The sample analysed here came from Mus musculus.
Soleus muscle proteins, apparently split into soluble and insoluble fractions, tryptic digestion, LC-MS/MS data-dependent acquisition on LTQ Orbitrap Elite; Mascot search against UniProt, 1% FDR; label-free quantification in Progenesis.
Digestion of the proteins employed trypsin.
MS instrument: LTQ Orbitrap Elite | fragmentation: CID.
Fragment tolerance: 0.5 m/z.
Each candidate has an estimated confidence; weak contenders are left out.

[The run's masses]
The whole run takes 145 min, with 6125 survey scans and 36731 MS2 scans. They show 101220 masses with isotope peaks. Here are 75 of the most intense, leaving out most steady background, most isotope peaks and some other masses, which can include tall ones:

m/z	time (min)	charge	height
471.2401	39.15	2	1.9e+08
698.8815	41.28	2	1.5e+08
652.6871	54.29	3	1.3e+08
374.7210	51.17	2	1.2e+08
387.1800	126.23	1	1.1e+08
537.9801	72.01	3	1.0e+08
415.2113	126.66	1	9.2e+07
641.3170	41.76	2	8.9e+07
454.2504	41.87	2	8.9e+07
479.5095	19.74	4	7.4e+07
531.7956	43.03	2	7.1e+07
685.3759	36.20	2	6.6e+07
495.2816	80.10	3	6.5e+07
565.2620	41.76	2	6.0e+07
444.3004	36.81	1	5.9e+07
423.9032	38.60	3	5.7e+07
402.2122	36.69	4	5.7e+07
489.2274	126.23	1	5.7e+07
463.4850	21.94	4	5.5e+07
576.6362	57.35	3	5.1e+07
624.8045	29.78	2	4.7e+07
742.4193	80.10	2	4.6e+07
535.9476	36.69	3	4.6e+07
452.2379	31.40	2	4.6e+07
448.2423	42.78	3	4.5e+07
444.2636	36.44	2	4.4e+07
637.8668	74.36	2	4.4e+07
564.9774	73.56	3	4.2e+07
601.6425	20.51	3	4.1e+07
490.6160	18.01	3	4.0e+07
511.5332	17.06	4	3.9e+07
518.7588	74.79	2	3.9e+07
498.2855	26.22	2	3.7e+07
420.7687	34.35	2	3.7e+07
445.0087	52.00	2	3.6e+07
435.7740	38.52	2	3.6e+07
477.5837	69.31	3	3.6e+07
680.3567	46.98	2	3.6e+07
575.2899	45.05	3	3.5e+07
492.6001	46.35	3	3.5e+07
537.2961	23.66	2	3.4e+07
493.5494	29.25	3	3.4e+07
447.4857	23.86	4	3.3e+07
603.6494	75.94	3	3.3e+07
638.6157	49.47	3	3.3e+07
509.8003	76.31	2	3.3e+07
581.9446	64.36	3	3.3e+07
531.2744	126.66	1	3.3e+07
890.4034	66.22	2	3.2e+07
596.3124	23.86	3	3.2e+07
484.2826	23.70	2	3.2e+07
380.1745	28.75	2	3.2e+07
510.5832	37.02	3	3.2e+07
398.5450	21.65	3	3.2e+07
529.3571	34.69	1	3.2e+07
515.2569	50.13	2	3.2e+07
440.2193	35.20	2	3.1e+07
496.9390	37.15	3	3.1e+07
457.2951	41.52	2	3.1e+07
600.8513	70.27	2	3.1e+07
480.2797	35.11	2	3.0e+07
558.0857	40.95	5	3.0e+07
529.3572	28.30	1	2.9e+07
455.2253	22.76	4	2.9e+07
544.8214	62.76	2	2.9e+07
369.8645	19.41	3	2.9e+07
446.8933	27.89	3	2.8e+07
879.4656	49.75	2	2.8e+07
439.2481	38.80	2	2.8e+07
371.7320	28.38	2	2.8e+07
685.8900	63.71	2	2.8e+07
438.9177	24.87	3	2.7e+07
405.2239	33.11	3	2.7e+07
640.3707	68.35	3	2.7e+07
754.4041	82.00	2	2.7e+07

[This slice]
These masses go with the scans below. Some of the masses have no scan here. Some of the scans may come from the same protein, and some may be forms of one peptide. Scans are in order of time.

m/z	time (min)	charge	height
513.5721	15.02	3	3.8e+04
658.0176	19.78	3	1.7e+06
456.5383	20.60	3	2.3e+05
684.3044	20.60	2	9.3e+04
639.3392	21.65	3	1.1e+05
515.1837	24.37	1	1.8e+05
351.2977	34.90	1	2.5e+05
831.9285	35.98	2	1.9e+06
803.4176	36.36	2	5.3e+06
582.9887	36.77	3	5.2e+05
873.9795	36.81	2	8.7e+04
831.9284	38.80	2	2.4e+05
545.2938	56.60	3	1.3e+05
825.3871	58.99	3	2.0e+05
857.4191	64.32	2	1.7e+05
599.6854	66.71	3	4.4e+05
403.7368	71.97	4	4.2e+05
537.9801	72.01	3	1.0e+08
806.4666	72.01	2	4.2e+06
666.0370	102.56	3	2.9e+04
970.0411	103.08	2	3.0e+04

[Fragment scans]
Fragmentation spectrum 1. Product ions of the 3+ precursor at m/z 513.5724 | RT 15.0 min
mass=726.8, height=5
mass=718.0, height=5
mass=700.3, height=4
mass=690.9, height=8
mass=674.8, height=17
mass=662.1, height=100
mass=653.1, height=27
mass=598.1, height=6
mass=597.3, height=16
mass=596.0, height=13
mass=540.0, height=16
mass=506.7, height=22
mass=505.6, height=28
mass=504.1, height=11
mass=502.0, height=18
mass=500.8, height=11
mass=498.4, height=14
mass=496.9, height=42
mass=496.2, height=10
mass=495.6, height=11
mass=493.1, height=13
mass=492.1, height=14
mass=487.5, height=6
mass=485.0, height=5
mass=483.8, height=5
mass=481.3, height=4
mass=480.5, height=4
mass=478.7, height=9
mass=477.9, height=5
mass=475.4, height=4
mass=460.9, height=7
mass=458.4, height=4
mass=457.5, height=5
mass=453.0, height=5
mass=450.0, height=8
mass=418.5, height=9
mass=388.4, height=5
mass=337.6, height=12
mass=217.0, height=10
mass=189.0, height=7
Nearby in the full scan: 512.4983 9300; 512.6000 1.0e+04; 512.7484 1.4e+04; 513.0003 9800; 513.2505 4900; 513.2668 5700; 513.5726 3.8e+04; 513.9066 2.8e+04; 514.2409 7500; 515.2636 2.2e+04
Call: SEEDMK[Carbamyl]GSEDLKK
Confidence in the match: doubtful
Source protein: Myoglobin (Mb, P04247), if the peptide is right
Assigned peaks:
mass=726.8, height=5 none
mass=718.0, height=5 none
mass=700.3, height=4 none
mass=690.9, height=8 none
mass=674.8, height=17 none
mass=662.1, height=100 y11++
mass=653.1, height=27 none
mass=598.1, height=6 none
mass=597.3, height=16 y10++
mass=596.0, height=13 none
mass=540.0, height=16 y9++
mass=506.7, height=22 none
mass=505.6, height=28 none
mass=504.1, height=11 none
mass=502.0, height=18 none
mass=500.8, height=11 none
mass=498.4, height=14 none
mass=496.9, height=42 none
mass=496.2, height=10 none
mass=495.6, height=11 none
mass=493.1, height=13 none
mass=492.1, height=14 none
mass=487.5, height=6 none
mass=485.0, height=5 none
mass=483.8, height=5 none
mass=481.3, height=4 none
mass=480.5, height=4 none
mass=478.7, height=9 none
mass=477.9, height=5 none
mass=475.4, height=4 none
mass=460.9, height=7 none
mass=458.4, height=4 none
mass=457.5, height=5 none
mass=453.0, height=5 none
mass=450.0, height=8 none
mass=418.5, height=9 none
mass=388.4, height=5 y3+
mass=337.6, height=12 none
mass=217.0, height=10 b2+
mass=189.0, height=7 a2+

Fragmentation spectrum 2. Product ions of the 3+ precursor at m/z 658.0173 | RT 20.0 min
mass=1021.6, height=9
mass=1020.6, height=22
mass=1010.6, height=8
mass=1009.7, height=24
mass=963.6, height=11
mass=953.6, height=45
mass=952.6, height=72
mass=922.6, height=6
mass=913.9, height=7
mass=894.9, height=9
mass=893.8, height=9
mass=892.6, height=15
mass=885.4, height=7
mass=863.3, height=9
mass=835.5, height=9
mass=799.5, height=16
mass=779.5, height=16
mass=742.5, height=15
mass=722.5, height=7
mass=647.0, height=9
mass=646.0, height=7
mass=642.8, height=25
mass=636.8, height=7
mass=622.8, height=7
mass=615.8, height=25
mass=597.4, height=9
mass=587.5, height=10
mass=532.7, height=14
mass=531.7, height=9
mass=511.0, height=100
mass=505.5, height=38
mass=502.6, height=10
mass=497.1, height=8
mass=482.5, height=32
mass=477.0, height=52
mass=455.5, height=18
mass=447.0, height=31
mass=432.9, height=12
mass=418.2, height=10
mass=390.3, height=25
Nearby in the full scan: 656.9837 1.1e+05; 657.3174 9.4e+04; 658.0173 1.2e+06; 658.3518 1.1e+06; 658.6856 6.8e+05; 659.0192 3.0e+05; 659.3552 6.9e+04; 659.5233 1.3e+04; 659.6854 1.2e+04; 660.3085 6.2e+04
Call: KGQH[Carbamidomethyl]AAEIQPLAQSHATK
Confidence in the match: doubtful
Next best: K[Carbamidomethyl]GQHAAEIQPLAQSHATK (doubtful); [Carbamidomethyl]-KGQHAAEIQPLAQSHATK (doubtful); KGQHAAE[Carbamidomethyl]IQPLAQSHATK (doubtful)
Source protein: Myoglobin (Mb, P04247), if the peptide is right
Assigned peaks for the first candidate:
mass=1021.6, height=9 b9+ isotope
mass=1020.6, height=22 b9+
mass=1010.6, height=8 none
mass=1009.7, height=24 none
mass=963.6, height=11 none
mass=953.6, height=45 y9+ isotope
mass=952.6, height=72 y9+
mass=922.6, height=6 y17++
mass=913.9, height=7 none
mass=894.9, height=9 none
mass=893.8, height=9 b8+ isotope
mass=892.6, height=15 b8+
mass=885.4, height=7 none
mass=863.3, height=9 b16++
mass=835.5, height=9 none
mass=799.5, height=16 none
mass=779.5, height=16 b7+
mass=742.5, height=15 y7+
mass=722.5, height=7 none
mass=647.0, height=9 none
mass=646.0, height=7 none
mass=642.8, height=25 none
mass=636.8, height=7 none
mass=622.8, height=7 none
mass=615.8, height=25 b11++ or y17+++
mass=597.4, height=9 y11++
mass=587.5, height=10 none
mass=532.7, height=14 none
mass=531.7, height=9 none
mass=511.0, height=100 b9++
mass=505.5, height=38 none
mass=502.6, height=10 none
mass=497.1, height=8 none
mass=482.5, height=32 none
mass=477.0, height=52 y9++
mass=455.5, height=18 none
mass=447.0, height=31 b8++
mass=432.9, height=12 none
mass=418.2, height=10 none
mass=390.3, height=25 b7++

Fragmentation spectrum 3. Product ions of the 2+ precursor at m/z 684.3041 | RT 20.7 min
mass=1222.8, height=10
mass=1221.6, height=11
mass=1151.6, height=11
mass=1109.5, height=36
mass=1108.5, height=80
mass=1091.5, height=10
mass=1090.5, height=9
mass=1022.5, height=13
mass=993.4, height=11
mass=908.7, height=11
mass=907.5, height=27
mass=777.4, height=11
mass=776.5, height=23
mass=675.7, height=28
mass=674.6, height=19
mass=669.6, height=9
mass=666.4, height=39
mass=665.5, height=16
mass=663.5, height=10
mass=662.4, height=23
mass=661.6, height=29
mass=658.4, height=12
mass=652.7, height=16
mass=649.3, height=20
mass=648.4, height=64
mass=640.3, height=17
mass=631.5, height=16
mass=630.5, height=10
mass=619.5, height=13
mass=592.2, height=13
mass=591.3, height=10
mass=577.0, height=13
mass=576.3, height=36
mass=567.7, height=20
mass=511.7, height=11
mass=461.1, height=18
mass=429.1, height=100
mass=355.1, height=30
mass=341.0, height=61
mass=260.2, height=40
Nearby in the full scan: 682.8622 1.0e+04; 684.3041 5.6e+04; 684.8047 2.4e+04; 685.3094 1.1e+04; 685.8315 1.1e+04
Call: SEEDMKGSEDLK
Confidence in the match: confident
Source protein: Myoglobin (Mb, P04247)
Assigned peaks:
mass=1222.8, height=10 b11+ isotope
mass=1221.6, height=11 b11+
mass=1151.6, height=11 y10+
mass=1109.5, height=36 b10+ isotope
mass=1108.5, height=80 b10+
mass=1091.5, height=10 b10-NH3+
mass=1090.5, height=9 b10-H2O+
mass=1022.5, height=13 y9+
mass=993.4, height=11 b9+
mass=908.7, height=11 y8+ isotope
mass=907.5, height=27 y8+
mass=777.4, height=11 none
mass=776.5, height=23 y7+
mass=675.7, height=28 parent-H2O++
mass=674.6, height=19 none
mass=669.6, height=9 none
mass=666.4, height=39 none
mass=665.5, height=16 none
mass=663.5, height=10 none
mass=662.4, height=23 none
mass=661.6, height=29 none
mass=658.4, height=12 none
mass=652.7, height=16 none
mass=649.3, height=20 y6+ isotope
mass=648.4, height=64 y6+
mass=640.3, height=17 none
mass=631.5, height=16 none
mass=630.5, height=10 none
mass=619.5, height=13 none
mass=592.2, height=13 b5+
mass=591.3, height=10 y5+
mass=577.0, height=13 none
mass=576.3, height=36 y10++
mass=567.7, height=20 none
mass=511.7, height=11 y9++
mass=461.1, height=18 b4+
mass=429.1, height=100 none
mass=355.1, height=30 none
mass=341.0, height=61 none
mass=260.2, height=40 y2+

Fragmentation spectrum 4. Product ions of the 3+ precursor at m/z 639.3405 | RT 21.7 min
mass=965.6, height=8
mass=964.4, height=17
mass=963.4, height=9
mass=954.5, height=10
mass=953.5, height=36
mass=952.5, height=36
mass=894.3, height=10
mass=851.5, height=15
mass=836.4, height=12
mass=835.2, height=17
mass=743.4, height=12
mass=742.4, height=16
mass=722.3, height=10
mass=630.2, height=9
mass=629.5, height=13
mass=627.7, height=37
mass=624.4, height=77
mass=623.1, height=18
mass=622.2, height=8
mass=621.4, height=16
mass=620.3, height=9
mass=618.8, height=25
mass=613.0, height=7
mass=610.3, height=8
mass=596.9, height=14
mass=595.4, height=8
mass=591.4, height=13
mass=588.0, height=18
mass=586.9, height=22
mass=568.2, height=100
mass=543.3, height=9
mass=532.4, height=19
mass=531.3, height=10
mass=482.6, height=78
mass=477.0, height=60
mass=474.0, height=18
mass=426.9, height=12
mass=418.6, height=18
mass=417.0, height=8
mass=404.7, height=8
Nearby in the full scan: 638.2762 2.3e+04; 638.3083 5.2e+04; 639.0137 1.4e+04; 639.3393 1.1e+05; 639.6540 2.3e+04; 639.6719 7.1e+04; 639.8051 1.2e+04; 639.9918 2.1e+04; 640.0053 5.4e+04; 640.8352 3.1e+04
Call: KGQ[Deamidated]HAAEIQPLAQSHATK
Confidence in the match: leaning
Next best: KGQHAAEIQ[Deamidated]PLAQSHATK (doubtful)
Source protein: Myoglobin (Mb, P04247)
Assigned peaks for the first candidate:
mass=965.6, height=8 b9+ isotope
mass=964.4, height=17 b9+
mass=963.4, height=9 none
mass=954.5, height=10 none
mass=953.5, height=36 none
mass=952.5, height=36 y9+
mass=894.3, height=10 y17++
mass=851.5, height=15 none
mass=836.4, height=12 none
mass=835.2, height=17 b16++
mass=743.4, height=12 none
mass=742.4, height=16 y7+
mass=722.3, height=10 none
mass=630.2, height=9 none
mass=629.5, height=13 none
mass=627.7, height=37 none
mass=624.4, height=77 none
mass=623.1, height=18 none
mass=622.2, height=8 none
mass=621.4, height=16 none
mass=620.3, height=9 none
mass=618.8, height=25 none
mass=613.0, height=7 none
mass=610.3, height=8 none
mass=596.9, height=14 none
mass=595.4, height=8 none
mass=591.4, height=13 none
mass=588.0, height=18 none
mass=586.9, height=22 none
mass=568.2, height=100 none
mass=543.3, height=9 y5+
mass=532.4, height=19 none
mass=531.3, height=10 b10++
mass=482.6, height=78 b9++
mass=477.0, height=60 y9++
mass=474.0, height=18 b9-H2O++
mass=426.9, height=12 none
mass=418.6, height=18 none
mass=417.0, height=8 none
mass=404.7, height=8 none

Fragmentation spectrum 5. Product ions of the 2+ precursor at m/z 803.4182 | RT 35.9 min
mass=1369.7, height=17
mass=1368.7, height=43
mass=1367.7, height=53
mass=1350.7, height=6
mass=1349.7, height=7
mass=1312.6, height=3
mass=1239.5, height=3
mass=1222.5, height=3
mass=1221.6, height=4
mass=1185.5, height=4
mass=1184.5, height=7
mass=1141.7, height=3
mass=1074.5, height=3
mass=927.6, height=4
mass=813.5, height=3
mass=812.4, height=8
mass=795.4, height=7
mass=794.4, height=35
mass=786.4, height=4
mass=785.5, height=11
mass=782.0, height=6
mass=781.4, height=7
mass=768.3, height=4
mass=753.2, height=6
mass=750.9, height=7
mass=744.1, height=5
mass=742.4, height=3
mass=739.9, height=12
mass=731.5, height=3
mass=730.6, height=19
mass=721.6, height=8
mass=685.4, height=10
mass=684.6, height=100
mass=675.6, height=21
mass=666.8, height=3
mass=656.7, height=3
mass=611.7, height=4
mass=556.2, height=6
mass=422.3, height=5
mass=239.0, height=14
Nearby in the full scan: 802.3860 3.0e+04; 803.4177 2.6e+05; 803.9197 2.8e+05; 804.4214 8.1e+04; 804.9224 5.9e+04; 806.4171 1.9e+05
Call: THPETLDKFDKFK
Confidence in the match: confident
Source protein: Myoglobin (Mb, P04247)
Assigned peaks:
mass=1369.7, height=17 none
mass=1368.7, height=43 y11+ isotope
mass=1367.7, height=53 y11+
mass=1350.7, height=6 none
mass=1349.7, height=7 y11-H2O+
mass=1312.6, height=3 b11+
mass=1239.5, height=3 none
mass=1222.5, height=3 none
mass=1221.6, height=4 none
mass=1185.5, height=4 b10+ isotope
mass=1184.5, height=7 b10+
mass=1141.7, height=3 y9+
mass=1074.5, height=3 none
mass=927.6, height=4 y7+
mass=813.5, height=3 y6+ isotope
mass=812.4, height=8 y6+
mass=795.4, height=7 none
mass=794.4, height=35 none
mass=786.4, height=4 none
mass=785.5, height=11 none
mass=782.0, height=6 none
mass=781.4, height=7 none
mass=768.3, height=4 none
mass=753.2, height=6 y12++
mass=750.9, height=7 none
mass=744.1, height=5 none
mass=742.4, height=3 none
mass=739.9, height=12 none
mass=731.5, height=3 none
mass=730.6, height=19 b12++
mass=721.6, height=8 none
mass=685.4, height=10 none
mass=684.6, height=100 y5+ or y11++
mass=675.6, height=21 y11-H2O++
mass=666.8, height=3 none
mass=656.7, height=3 none
mass=611.7, height=4 none
mass=556.2, height=6 none
mass=422.3, height=5 y3+
mass=239.0, height=14 b2+

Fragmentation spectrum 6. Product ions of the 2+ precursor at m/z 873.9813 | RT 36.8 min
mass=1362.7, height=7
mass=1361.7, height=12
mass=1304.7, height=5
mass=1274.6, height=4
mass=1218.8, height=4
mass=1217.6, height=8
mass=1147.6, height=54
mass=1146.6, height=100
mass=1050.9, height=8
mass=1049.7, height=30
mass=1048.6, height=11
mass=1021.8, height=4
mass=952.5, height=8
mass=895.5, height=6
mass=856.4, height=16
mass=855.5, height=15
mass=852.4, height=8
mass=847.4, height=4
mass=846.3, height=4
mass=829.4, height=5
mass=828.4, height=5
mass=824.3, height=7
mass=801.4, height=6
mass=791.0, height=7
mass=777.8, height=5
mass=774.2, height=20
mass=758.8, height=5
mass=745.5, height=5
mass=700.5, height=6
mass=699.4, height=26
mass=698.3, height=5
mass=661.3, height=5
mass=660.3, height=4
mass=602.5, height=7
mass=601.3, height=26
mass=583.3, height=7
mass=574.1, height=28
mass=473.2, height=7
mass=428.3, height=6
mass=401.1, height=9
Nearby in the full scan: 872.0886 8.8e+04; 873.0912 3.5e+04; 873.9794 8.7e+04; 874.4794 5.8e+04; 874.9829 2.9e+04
Call: SLGKGSAPPGPVPEGQIR
Confidence in the match: confident
Source protein: Glutathione S-transferase omega-1 (Gsto1, O09131)
Assigned peaks:
mass=1362.7, height=7 y14+ isotope
mass=1361.7, height=12 y14+
mass=1304.7, height=5 y13+
mass=1274.6, height=4 b14+
mass=1218.8, height=4 none
mass=1217.6, height=8 y12+
mass=1147.6, height=54 y11+ isotope
mass=1146.6, height=100 y11+
mass=1050.9, height=8 y10+ isotope
mass=1049.7, height=30 y10+
mass=1048.6, height=11 b12+
mass=1021.8, height=4 none
mass=952.5, height=8 y9+
mass=895.5, height=6 y8+
mass=856.4, height=16 none
mass=855.5, height=15 none
mass=852.4, height=8 b10+
mass=847.4, height=4 none
mass=846.3, height=4 none
mass=829.4, height=5 none
mass=828.4, height=5 none
mass=824.3, height=7 none
mass=801.4, height=6 none
mass=791.0, height=7 none
mass=777.8, height=5 none
mass=774.2, height=20 y16++
mass=758.8, height=5 none
mass=745.5, height=5 y15++
mass=700.5, height=6 y6+ isotope
mass=699.4, height=26 y6+
mass=698.3, height=5 b8+
mass=661.3, height=5 none
mass=660.3, height=4 none
mass=602.5, height=7 none
mass=601.3, height=26 b7+
mass=583.3, height=7 b7-H2O+
mass=574.1, height=28 y11++
mass=473.2, height=7 y4+
mass=428.3, height=6 none
mass=401.1, height=9 none

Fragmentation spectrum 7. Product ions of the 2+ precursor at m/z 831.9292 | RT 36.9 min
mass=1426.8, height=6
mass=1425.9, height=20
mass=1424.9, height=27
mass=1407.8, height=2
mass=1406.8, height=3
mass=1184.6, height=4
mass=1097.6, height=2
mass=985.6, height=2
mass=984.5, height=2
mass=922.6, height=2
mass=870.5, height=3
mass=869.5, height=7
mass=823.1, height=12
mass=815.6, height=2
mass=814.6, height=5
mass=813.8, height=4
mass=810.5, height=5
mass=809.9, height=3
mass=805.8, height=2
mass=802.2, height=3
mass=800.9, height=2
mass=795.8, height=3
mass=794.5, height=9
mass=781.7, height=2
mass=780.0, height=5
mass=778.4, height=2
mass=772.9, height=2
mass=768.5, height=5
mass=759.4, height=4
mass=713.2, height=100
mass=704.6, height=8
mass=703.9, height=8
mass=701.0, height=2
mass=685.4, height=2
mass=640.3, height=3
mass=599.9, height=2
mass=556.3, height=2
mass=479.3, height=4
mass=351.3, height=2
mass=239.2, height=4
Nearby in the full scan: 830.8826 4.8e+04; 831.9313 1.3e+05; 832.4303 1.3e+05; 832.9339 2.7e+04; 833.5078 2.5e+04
Call: not identified

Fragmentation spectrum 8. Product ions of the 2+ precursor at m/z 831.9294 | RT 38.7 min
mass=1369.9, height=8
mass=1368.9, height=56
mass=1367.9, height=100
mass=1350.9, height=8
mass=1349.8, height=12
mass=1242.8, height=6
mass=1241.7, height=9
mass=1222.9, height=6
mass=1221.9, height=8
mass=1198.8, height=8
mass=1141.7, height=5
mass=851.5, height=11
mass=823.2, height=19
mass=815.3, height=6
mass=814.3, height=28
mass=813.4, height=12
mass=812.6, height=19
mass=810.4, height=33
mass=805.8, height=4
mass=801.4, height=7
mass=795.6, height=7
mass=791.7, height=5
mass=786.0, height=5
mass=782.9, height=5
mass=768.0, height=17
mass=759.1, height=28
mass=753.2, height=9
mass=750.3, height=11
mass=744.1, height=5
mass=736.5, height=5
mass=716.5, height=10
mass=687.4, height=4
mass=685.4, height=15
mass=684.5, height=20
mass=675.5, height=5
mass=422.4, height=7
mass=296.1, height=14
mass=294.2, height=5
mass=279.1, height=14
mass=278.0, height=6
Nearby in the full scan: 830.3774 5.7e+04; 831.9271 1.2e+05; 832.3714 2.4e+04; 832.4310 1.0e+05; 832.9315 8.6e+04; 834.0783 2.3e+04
Against scan 5, the neutral mass is about 57.02 Da heavier. Shared peaks include scan 5's y3+, y6+, y9+, y11+ and y12++. Shifted by that mass, divided by the ion's charge: scan 5's b2+ to 296.1, b10+ to 1241.7, b12++ to 759.1.
Call: [Carbamidomethyl]-THPETLDKFDKFK
Confidence in the match: tentative
Next best: TH[Carbamidomethyl]PETLDKFDKFK (doubtful)
Source protein: Myoglobin (Mb, P04247)
Assigned peaks for the first candidate:
mass=1369.9, height=8 none
mass=1368.9, height=56 y11+ isotope
mass=1367.9, height=100 y11+
mass=1350.9, height=8 y11-H2O+ isotope
mass=1349.8, height=12 y11-H2O+
mass=1242.8, height=6 b10+ isotope
mass=1241.7, height=9 b10+
mass=1222.9, height=6 none
mass=1221.9, height=8 none
mass=1198.8, height=8 none
mass=1141.7, height=5 y9+
mass=851.5, height=11 b7+
mass=823.2, height=19 parent-H2O++
mass=815.3, height=6 none
mass=814.3, height=28 none
mass=813.4, height=12 y6+ isotope
mass=812.6, height=19 y6+
mass=810.4, height=33 none
mass=805.8, height=4 none
mass=801.4, height=7 none
mass=795.6, height=7 y6-NH3+
mass=791.7, height=5 none
mass=786.0, height=5 none
mass=782.9, height=5 none
mass=768.0, height=17 none
mass=759.1, height=28 b12++
mass=753.2, height=9 y12++
mass=750.3, height=11 none
mass=744.1, height=5 y12-H2O++
mass=736.5, height=5 b6+
mass=716.5, height=10 none
mass=687.4, height=4 none
mass=685.4, height=15 none
mass=684.5, height=20 y5+
mass=675.5, height=5 y11-H2O++
mass=422.4, height=7 y3+
mass=296.1, height=14 b2+
mass=294.2, height=5 y2+
mass=279.1, height=14 none
mass=278.0, height=6 none

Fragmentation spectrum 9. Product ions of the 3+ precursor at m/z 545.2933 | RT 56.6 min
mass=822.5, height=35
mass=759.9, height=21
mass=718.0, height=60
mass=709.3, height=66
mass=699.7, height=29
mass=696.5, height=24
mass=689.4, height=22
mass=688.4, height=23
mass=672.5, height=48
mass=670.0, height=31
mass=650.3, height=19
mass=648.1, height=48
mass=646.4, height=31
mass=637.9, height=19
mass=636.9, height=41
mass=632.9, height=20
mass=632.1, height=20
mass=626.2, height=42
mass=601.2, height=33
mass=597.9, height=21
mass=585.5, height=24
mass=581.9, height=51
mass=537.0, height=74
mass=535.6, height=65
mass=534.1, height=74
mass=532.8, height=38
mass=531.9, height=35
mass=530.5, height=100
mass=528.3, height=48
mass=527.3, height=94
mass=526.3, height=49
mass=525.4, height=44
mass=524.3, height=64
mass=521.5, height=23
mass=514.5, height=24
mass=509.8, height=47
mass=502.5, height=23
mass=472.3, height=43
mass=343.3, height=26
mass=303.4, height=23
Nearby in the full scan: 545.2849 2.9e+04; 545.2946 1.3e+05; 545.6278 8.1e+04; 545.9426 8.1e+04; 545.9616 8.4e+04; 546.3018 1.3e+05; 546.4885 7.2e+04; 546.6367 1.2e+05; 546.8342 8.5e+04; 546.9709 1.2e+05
Call: [Carbamidomethyl]-AALSHDGILNLEAPR
Confidence in the match: tentative
Next best: AALSH[Carbamidomethyl]DGILNLEAPR (doubtful)
Source protein: Heat shock protein beta-2 (Hspb2, Q99PR8), if the peptide is right
Assigned peaks for the first candidate:
mass=822.5, height=35 b8+
mass=759.9, height=21 none
mass=718.0, height=60 y13++
mass=709.3, height=66 b7+
mass=699.7, height=29 y6+
mass=696.5, height=24 none
mass=689.4, height=22 none
mass=688.4, height=23 none
mass=672.5, height=48 none
mass=670.0, height=31 none
mass=650.3, height=19 none
mass=648.1, height=48 none
mass=646.4, height=31 b12++
mass=637.9, height=19 none
mass=636.9, height=41 none
mass=632.9, height=20 none
mass=632.1, height=20 none
mass=626.2, height=42 none
mass=601.2, height=33 none
mass=597.9, height=21 none
mass=585.5, height=24 y5+
mass=581.9, height=51 b11++
mass=537.0, height=74 none
mass=535.6, height=65 none
mass=534.1, height=74 none
mass=532.8, height=38 none
mass=531.9, height=35 none
mass=530.5, height=100 none
mass=528.3, height=48 none
mass=527.3, height=94 none
mass=526.3, height=49 none
mass=525.4, height=44 none
mass=524.3, height=64 none
mass=521.5, height=23 none
mass=514.5, height=24 none
mass=509.8, height=47 none
mass=502.5, height=23 none
mass=472.3, height=43 y4+
mass=343.3, height=26 y3+
mass=303.4, height=23 none

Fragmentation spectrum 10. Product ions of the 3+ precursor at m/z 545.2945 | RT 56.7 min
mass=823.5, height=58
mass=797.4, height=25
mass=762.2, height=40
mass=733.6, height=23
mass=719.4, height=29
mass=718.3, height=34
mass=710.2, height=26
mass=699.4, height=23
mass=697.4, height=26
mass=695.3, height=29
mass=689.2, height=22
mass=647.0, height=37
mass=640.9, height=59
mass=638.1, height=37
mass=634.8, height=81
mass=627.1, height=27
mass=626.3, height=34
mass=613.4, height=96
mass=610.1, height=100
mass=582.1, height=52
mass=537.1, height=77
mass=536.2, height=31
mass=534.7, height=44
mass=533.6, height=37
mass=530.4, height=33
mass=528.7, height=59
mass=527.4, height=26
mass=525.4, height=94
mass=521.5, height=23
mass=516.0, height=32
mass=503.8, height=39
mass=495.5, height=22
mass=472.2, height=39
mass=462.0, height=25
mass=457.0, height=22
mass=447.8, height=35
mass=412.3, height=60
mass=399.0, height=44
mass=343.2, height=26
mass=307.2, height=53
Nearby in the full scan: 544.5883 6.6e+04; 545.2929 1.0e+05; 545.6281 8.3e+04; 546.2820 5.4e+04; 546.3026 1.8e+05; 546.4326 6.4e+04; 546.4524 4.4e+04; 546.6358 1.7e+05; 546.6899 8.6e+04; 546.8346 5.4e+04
Call: [Carbamidomethyl]-AALSHDGILNLEAPR
Confidence in the match: doubtful
Source protein: Heat shock protein beta-2 (Hspb2, Q99PR8), if the peptide is right
Assigned peaks:
mass=823.5, height=58 none
mass=797.4, height=25 none
mass=762.2, height=40 none
mass=733.6, height=23 none
mass=719.4, height=29 none
mass=718.3, height=34 y13++
mass=710.2, height=26 none
mass=699.4, height=23 y6+
mass=697.4, height=26 none
mass=695.3, height=29 none
mass=689.2, height=22 none
mass=647.0, height=37 none
mass=640.9, height=59 none
mass=638.1, height=37 none
mass=634.8, height=81 none
mass=627.1, height=27 none
mass=626.3, height=34 none
mass=613.4, height=96 none
mass=610.1, height=100 none
mass=582.1, height=52 b11++
mass=537.1, height=77 none
mass=536.2, height=31 none
mass=534.7, height=44 none
mass=533.6, height=37 none
mass=530.4, height=33 none
mass=528.7, height=59 none
mass=527.4, height=26 none
mass=525.4, height=94 b10++
mass=521.5, height=23 none
mass=516.0, height=32 none
mass=503.8, height=39 none
mass=495.5, height=22 none
mass=472.2, height=39 y4+
mass=462.0, height=25 none
mass=457.0, height=22 none
mass=447.8, height=35 none
mass=412.3, height=60 none
mass=399.0, height=44 none
mass=343.2, height=26 y3+
mass=307.2, height=53 none

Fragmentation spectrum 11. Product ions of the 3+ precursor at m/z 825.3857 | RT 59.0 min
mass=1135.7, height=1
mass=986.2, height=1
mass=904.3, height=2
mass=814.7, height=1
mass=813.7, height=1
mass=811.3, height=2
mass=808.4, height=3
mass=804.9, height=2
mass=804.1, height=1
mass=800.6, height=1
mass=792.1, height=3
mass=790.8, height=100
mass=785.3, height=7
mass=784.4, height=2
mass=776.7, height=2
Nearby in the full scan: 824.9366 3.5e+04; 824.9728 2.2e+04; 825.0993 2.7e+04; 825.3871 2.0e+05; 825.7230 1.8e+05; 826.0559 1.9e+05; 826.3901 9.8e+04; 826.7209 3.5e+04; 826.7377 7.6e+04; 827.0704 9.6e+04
Call: no confident match

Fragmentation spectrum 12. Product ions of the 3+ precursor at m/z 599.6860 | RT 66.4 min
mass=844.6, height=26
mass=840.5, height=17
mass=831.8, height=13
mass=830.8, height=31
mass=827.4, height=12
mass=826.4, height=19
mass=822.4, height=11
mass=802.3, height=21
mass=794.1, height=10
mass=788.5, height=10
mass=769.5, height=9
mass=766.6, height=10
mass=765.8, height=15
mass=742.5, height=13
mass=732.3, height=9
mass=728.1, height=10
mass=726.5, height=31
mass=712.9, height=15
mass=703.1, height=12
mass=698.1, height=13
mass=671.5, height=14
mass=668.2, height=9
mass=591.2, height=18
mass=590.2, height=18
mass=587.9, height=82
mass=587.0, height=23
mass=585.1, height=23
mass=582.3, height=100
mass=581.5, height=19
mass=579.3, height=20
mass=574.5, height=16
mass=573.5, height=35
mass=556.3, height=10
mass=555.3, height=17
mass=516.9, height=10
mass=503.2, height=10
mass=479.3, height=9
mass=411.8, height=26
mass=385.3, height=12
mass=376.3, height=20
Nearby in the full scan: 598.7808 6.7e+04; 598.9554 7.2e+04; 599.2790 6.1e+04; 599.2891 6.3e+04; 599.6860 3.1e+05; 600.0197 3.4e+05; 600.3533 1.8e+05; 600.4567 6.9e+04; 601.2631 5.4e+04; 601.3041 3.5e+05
Call: HGC[Carbamidomethyl]TVLTALGTILK[Carbamidomethyl]KK
Confidence in the match: doubtful
Next best: HGC[Carbamidomethyl]TVLTALGTILKK[Carbamidomethyl]K (doubtful)
Source protein: Myoglobin (Mb, P04247), if the peptide is right
Assigned peaks for the first candidate:
mass=844.6, height=26 y7+
mass=840.5, height=17 b8+
mass=831.8, height=13 none
mass=830.8, height=31 y15++
mass=827.4, height=12 none
mass=826.4, height=19 none
mass=822.4, height=11 none
mass=802.3, height=21 y14++
mass=794.1, height=10 none
mass=788.5, height=10 none
mass=769.5, height=9 b7+ or y6-H2O+
mass=766.6, height=10 none
mass=765.8, height=15 none
mass=742.5, height=13 none
mass=732.3, height=9 none
mass=728.1, height=10 none
mass=726.5, height=31 none
mass=712.9, height=15 none
mass=703.1, height=12 none
mass=698.1, height=13 none
mass=671.5, height=14 y12++
mass=668.2, height=9 b6+
mass=591.2, height=18 none
mass=590.2, height=18 none
mass=587.9, height=82 none
mass=587.0, height=23 none
mass=585.1, height=23 none
mass=582.3, height=100 none
mass=581.5, height=19 none
mass=579.3, height=20 none
mass=574.5, height=16 y4+ isotope
mass=573.5, height=35 y4+
mass=556.3, height=10 none
mass=555.3, height=17 b5+
mass=516.9, height=10 none
mass=503.2, height=10 none
mass=479.3, height=9 y8++
mass=411.8, height=26 none
mass=385.3, height=12 none
mass=376.3, height=20 none

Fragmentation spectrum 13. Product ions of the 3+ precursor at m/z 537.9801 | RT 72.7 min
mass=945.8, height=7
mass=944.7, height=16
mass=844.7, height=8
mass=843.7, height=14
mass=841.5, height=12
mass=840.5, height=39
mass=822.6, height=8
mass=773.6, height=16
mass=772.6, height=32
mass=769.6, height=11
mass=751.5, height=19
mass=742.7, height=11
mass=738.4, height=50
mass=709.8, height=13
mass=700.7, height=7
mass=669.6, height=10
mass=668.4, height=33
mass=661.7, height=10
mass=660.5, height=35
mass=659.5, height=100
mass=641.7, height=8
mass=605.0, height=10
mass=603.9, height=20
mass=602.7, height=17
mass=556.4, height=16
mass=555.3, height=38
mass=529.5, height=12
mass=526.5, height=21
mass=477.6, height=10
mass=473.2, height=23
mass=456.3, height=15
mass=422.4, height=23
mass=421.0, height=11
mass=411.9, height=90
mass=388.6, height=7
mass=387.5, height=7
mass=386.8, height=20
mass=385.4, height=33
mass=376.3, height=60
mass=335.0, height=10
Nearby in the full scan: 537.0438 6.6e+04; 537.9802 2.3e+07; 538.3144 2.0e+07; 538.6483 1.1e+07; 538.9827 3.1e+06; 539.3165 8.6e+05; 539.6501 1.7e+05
Call: HGC[Carbamidomethyl]TVLTALGTILKK
Confidence in the match: confident
Source protein: Myoglobin (Mb, P04247)
Assigned peaks:
mass=945.8, height=7 y9+ isotope
mass=944.7, height=16 y9+
mass=844.7, height=8 y8+ isotope
mass=843.7, height=14 y8+
mass=841.5, height=12 b8+ isotope
mass=840.5, height=39 b8+
mass=822.6, height=8 b8-H2O+
mass=773.6, height=16 y7+ isotope
mass=772.6, height=32 y7+
mass=769.6, height=11 b7+
mass=751.5, height=19 b7-H2O+
mass=742.7, height=11 none
mass=738.4, height=50 y14++
mass=709.8, height=13 y13++
mass=700.7, height=7 y13-H2O++
mass=669.6, height=10 none
mass=668.4, height=33 b6+
mass=661.7, height=10 none
mass=660.5, height=35 y6+ isotope
mass=659.5, height=100 y6+
mass=641.7, height=8 none
mass=605.0, height=10 none
mass=603.9, height=20 b12-H2O++
mass=602.7, height=17 none
mass=556.4, height=16 none
mass=555.3, height=38 b5+
mass=529.5, height=12 y10++
mass=526.5, height=21 none
mass=477.6, height=10 b9++
mass=473.2, height=23 y9++
mass=456.3, height=15 b4+
mass=422.4, height=23 y8++
mass=421.0, height=11 b8++
mass=411.9, height=90 b8-H2O++
mass=388.6, height=7 none
mass=387.5, height=7 none
mass=386.8, height=20 none
mass=385.4, height=33 b7++
mass=376.3, height=60 b7-H2O++
mass=335.0, height=10 b6++

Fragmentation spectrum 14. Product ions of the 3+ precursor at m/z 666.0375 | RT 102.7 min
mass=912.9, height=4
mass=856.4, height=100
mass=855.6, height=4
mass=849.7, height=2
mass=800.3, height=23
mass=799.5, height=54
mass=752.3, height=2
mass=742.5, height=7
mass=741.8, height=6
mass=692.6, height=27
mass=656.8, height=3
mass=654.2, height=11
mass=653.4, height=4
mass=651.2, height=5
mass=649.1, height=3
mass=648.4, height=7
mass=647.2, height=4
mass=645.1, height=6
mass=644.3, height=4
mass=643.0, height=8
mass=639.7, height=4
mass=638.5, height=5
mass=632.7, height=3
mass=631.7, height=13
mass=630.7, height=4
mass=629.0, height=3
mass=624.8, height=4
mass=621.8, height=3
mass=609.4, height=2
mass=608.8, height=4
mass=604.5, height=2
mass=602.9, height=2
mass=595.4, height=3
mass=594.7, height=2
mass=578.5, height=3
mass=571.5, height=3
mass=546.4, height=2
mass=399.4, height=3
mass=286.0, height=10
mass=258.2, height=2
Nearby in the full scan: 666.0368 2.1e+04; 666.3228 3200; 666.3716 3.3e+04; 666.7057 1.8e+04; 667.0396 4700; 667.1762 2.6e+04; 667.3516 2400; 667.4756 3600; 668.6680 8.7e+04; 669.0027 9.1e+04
Call: DGLLDVVEALQSPLVDK[Carbamidomethyl]K
Confidence in the match: doubtful
Next best: DGLLDVVEALQSPLVD[Carbamidomethyl]KK (doubtful)
Source protein: Acyl-coenzyme A thioesterase 2, mitochondrial (Acot2, Q9QYR9), if the peptide is right
Assigned peaks for the first candidate:
mass=912.9, height=4 none
mass=856.4, height=100 y15++
mass=855.6, height=4 none
mass=849.7, height=2 none
mass=800.3, height=23 none
mass=799.5, height=54 y14++
mass=752.3, height=2 none
mass=742.5, height=7 none
mass=741.8, height=6 none
mass=692.6, height=27 y12++
mass=656.8, height=3 none
mass=654.2, height=11 none
mass=653.4, height=4 none
mass=651.2, height=5 none
mass=649.1, height=3 none
mass=648.4, height=7 none
mass=647.2, height=4 none
mass=645.1, height=6 none
mass=644.3, height=4 none
mass=643.0, height=8 y11++
mass=639.7, height=4 none
mass=638.5, height=5 none
mass=632.7, height=3 none
mass=631.7, height=13 none
mass=630.7, height=4 none
mass=629.0, height=3 none
mass=624.8, height=4 none
mass=621.8, height=3 none
mass=609.4, height=2 none
mass=608.8, height=4 none
mass=604.5, height=2 none
mass=602.9, height=2 none
mass=595.4, height=3 b6-H2O+
mass=594.7, height=2 none
mass=578.5, height=3 y10++
mass=571.5, height=3 none
mass=546.4, height=2 y4+
mass=399.4, height=3 b4+
mass=286.0, height=10 b3+
mass=258.2, height=2 a3+

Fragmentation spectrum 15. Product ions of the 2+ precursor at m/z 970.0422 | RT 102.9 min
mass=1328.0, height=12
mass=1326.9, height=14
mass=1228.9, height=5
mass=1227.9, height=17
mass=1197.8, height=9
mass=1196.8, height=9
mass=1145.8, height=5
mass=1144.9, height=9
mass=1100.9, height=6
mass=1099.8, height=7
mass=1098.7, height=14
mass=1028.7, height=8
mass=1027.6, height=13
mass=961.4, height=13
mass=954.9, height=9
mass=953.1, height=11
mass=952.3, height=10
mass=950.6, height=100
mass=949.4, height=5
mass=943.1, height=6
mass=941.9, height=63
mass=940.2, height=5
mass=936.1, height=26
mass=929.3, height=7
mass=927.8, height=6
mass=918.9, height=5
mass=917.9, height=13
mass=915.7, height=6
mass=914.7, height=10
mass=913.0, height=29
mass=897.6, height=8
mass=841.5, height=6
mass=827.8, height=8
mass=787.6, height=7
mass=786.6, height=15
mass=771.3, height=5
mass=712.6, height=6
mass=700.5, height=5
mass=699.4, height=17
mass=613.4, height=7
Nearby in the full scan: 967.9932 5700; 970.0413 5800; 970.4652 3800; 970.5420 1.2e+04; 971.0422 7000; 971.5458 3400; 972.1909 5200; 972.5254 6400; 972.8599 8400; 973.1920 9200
Call: DGLLDVVEALQSPLVDKK
Confidence in the match: confident
Source protein: Acyl-coenzyme A thioesterase 2, mitochondrial (Acot2, Q9QYR9)
Assigned peaks:
mass=1328.0, height=12 y12+ isotope
mass=1326.9, height=14 y12+
mass=1228.9, height=5 y11+ isotope
mass=1227.9, height=17 y11+
mass=1197.8, height=9 none
mass=1196.8, height=9 none
mass=1145.8, height=5 none
mass=1144.9, height=9 none
mass=1100.9, height=6 none
mass=1099.8, height=7 y10+ isotope
mass=1098.7, height=14 y10+
mass=1028.7, height=8 y9+ isotope
mass=1027.6, height=13 y9+
mass=961.4, height=13 parent-H2O++
mass=954.9, height=9 none
mass=953.1, height=11 none
mass=952.3, height=10 none
mass=950.6, height=100 none
mass=949.4, height=5 none
mass=943.1, height=6 none
mass=941.9, height=63 none
mass=940.2, height=5 none
mass=936.1, height=26 none
mass=929.3, height=7 none
mass=927.8, height=6 none
mass=918.9, height=5 none
mass=917.9, height=13 none
mass=915.7, height=6 y8+ isotope
mass=914.7, height=10 y8+
mass=913.0, height=29 none
mass=897.6, height=8 y8-NH3+
mass=841.5, height=6 b8+
mass=827.8, height=8 y15++
mass=787.6, height=7 y7+ isotope
mass=786.6, height=15 y7+
mass=771.3, height=5 y14++
mass=712.6, height=6 b7+
mass=700.5, height=5 y6+ isotope
mass=699.4, height=17 y6+
mass=613.4, height=7 b6+

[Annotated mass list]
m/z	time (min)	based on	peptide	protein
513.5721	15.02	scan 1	SEEDMK[Carbamyl]GSEDLKK (only a guess)	Mb, if the peptide is right
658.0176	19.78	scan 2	KGQH[Carbamidomethyl]AAEIQPLAQSHATK (only a guess)	Mb, if the peptide is right
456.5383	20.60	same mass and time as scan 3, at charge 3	SEEDMKGSEDLK	Mb
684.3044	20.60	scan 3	SEEDMKGSEDLK	Mb
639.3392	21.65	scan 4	KGQ[Deamidated]HAAEIQPLAQSHATK (site uncertain)	Mb
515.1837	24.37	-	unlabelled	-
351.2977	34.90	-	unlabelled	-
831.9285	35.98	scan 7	unlabelled	-
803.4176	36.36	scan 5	THPETLDKFDKFK	Mb
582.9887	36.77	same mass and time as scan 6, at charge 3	SLGKGSAPPGPVPEGQIR	Gsto1
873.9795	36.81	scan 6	SLGKGSAPPGPVPEGQIR	Gsto1
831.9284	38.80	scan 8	[Carbamidomethyl]-THPETLDKFDKFK (site uncertain)	Mb
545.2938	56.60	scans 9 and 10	[Carbamidomethyl]-AALSHDGILNLEAPR (uncertain)	Hspb2, if the peptide is right
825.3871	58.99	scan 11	unlabelled	-
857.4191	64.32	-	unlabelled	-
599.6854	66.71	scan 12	HGC[Carbamidomethyl]TVLTALGTILK[Carbamidomethyl]KK (only a guess)	Mb, if the peptide is right
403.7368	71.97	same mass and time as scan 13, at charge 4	HGC[Carbamidomethyl]TVLTALGTILKK	Mb
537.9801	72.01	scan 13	HGC[Carbamidomethyl]TVLTALGTILKK	Mb
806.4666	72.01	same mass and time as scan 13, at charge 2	HGC[Carbamidomethyl]TVLTALGTILKK	Mb
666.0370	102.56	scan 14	DGLLDVVEALQSPLVDK[Carbamidomethyl]K (only a guess)	Acot2, if the peptide is right
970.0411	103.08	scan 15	DGLLDVVEALQSPLVDKK	Acot2

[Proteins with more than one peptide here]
- Scans 3, 4, 5, 8 and 13: 4 peptides of Myoglobin (Mb, P04247). These scans cover residues 36-48, 52-63 and 65-97 of its 154 residues. Scans 1, 2 and 12 may belong here too.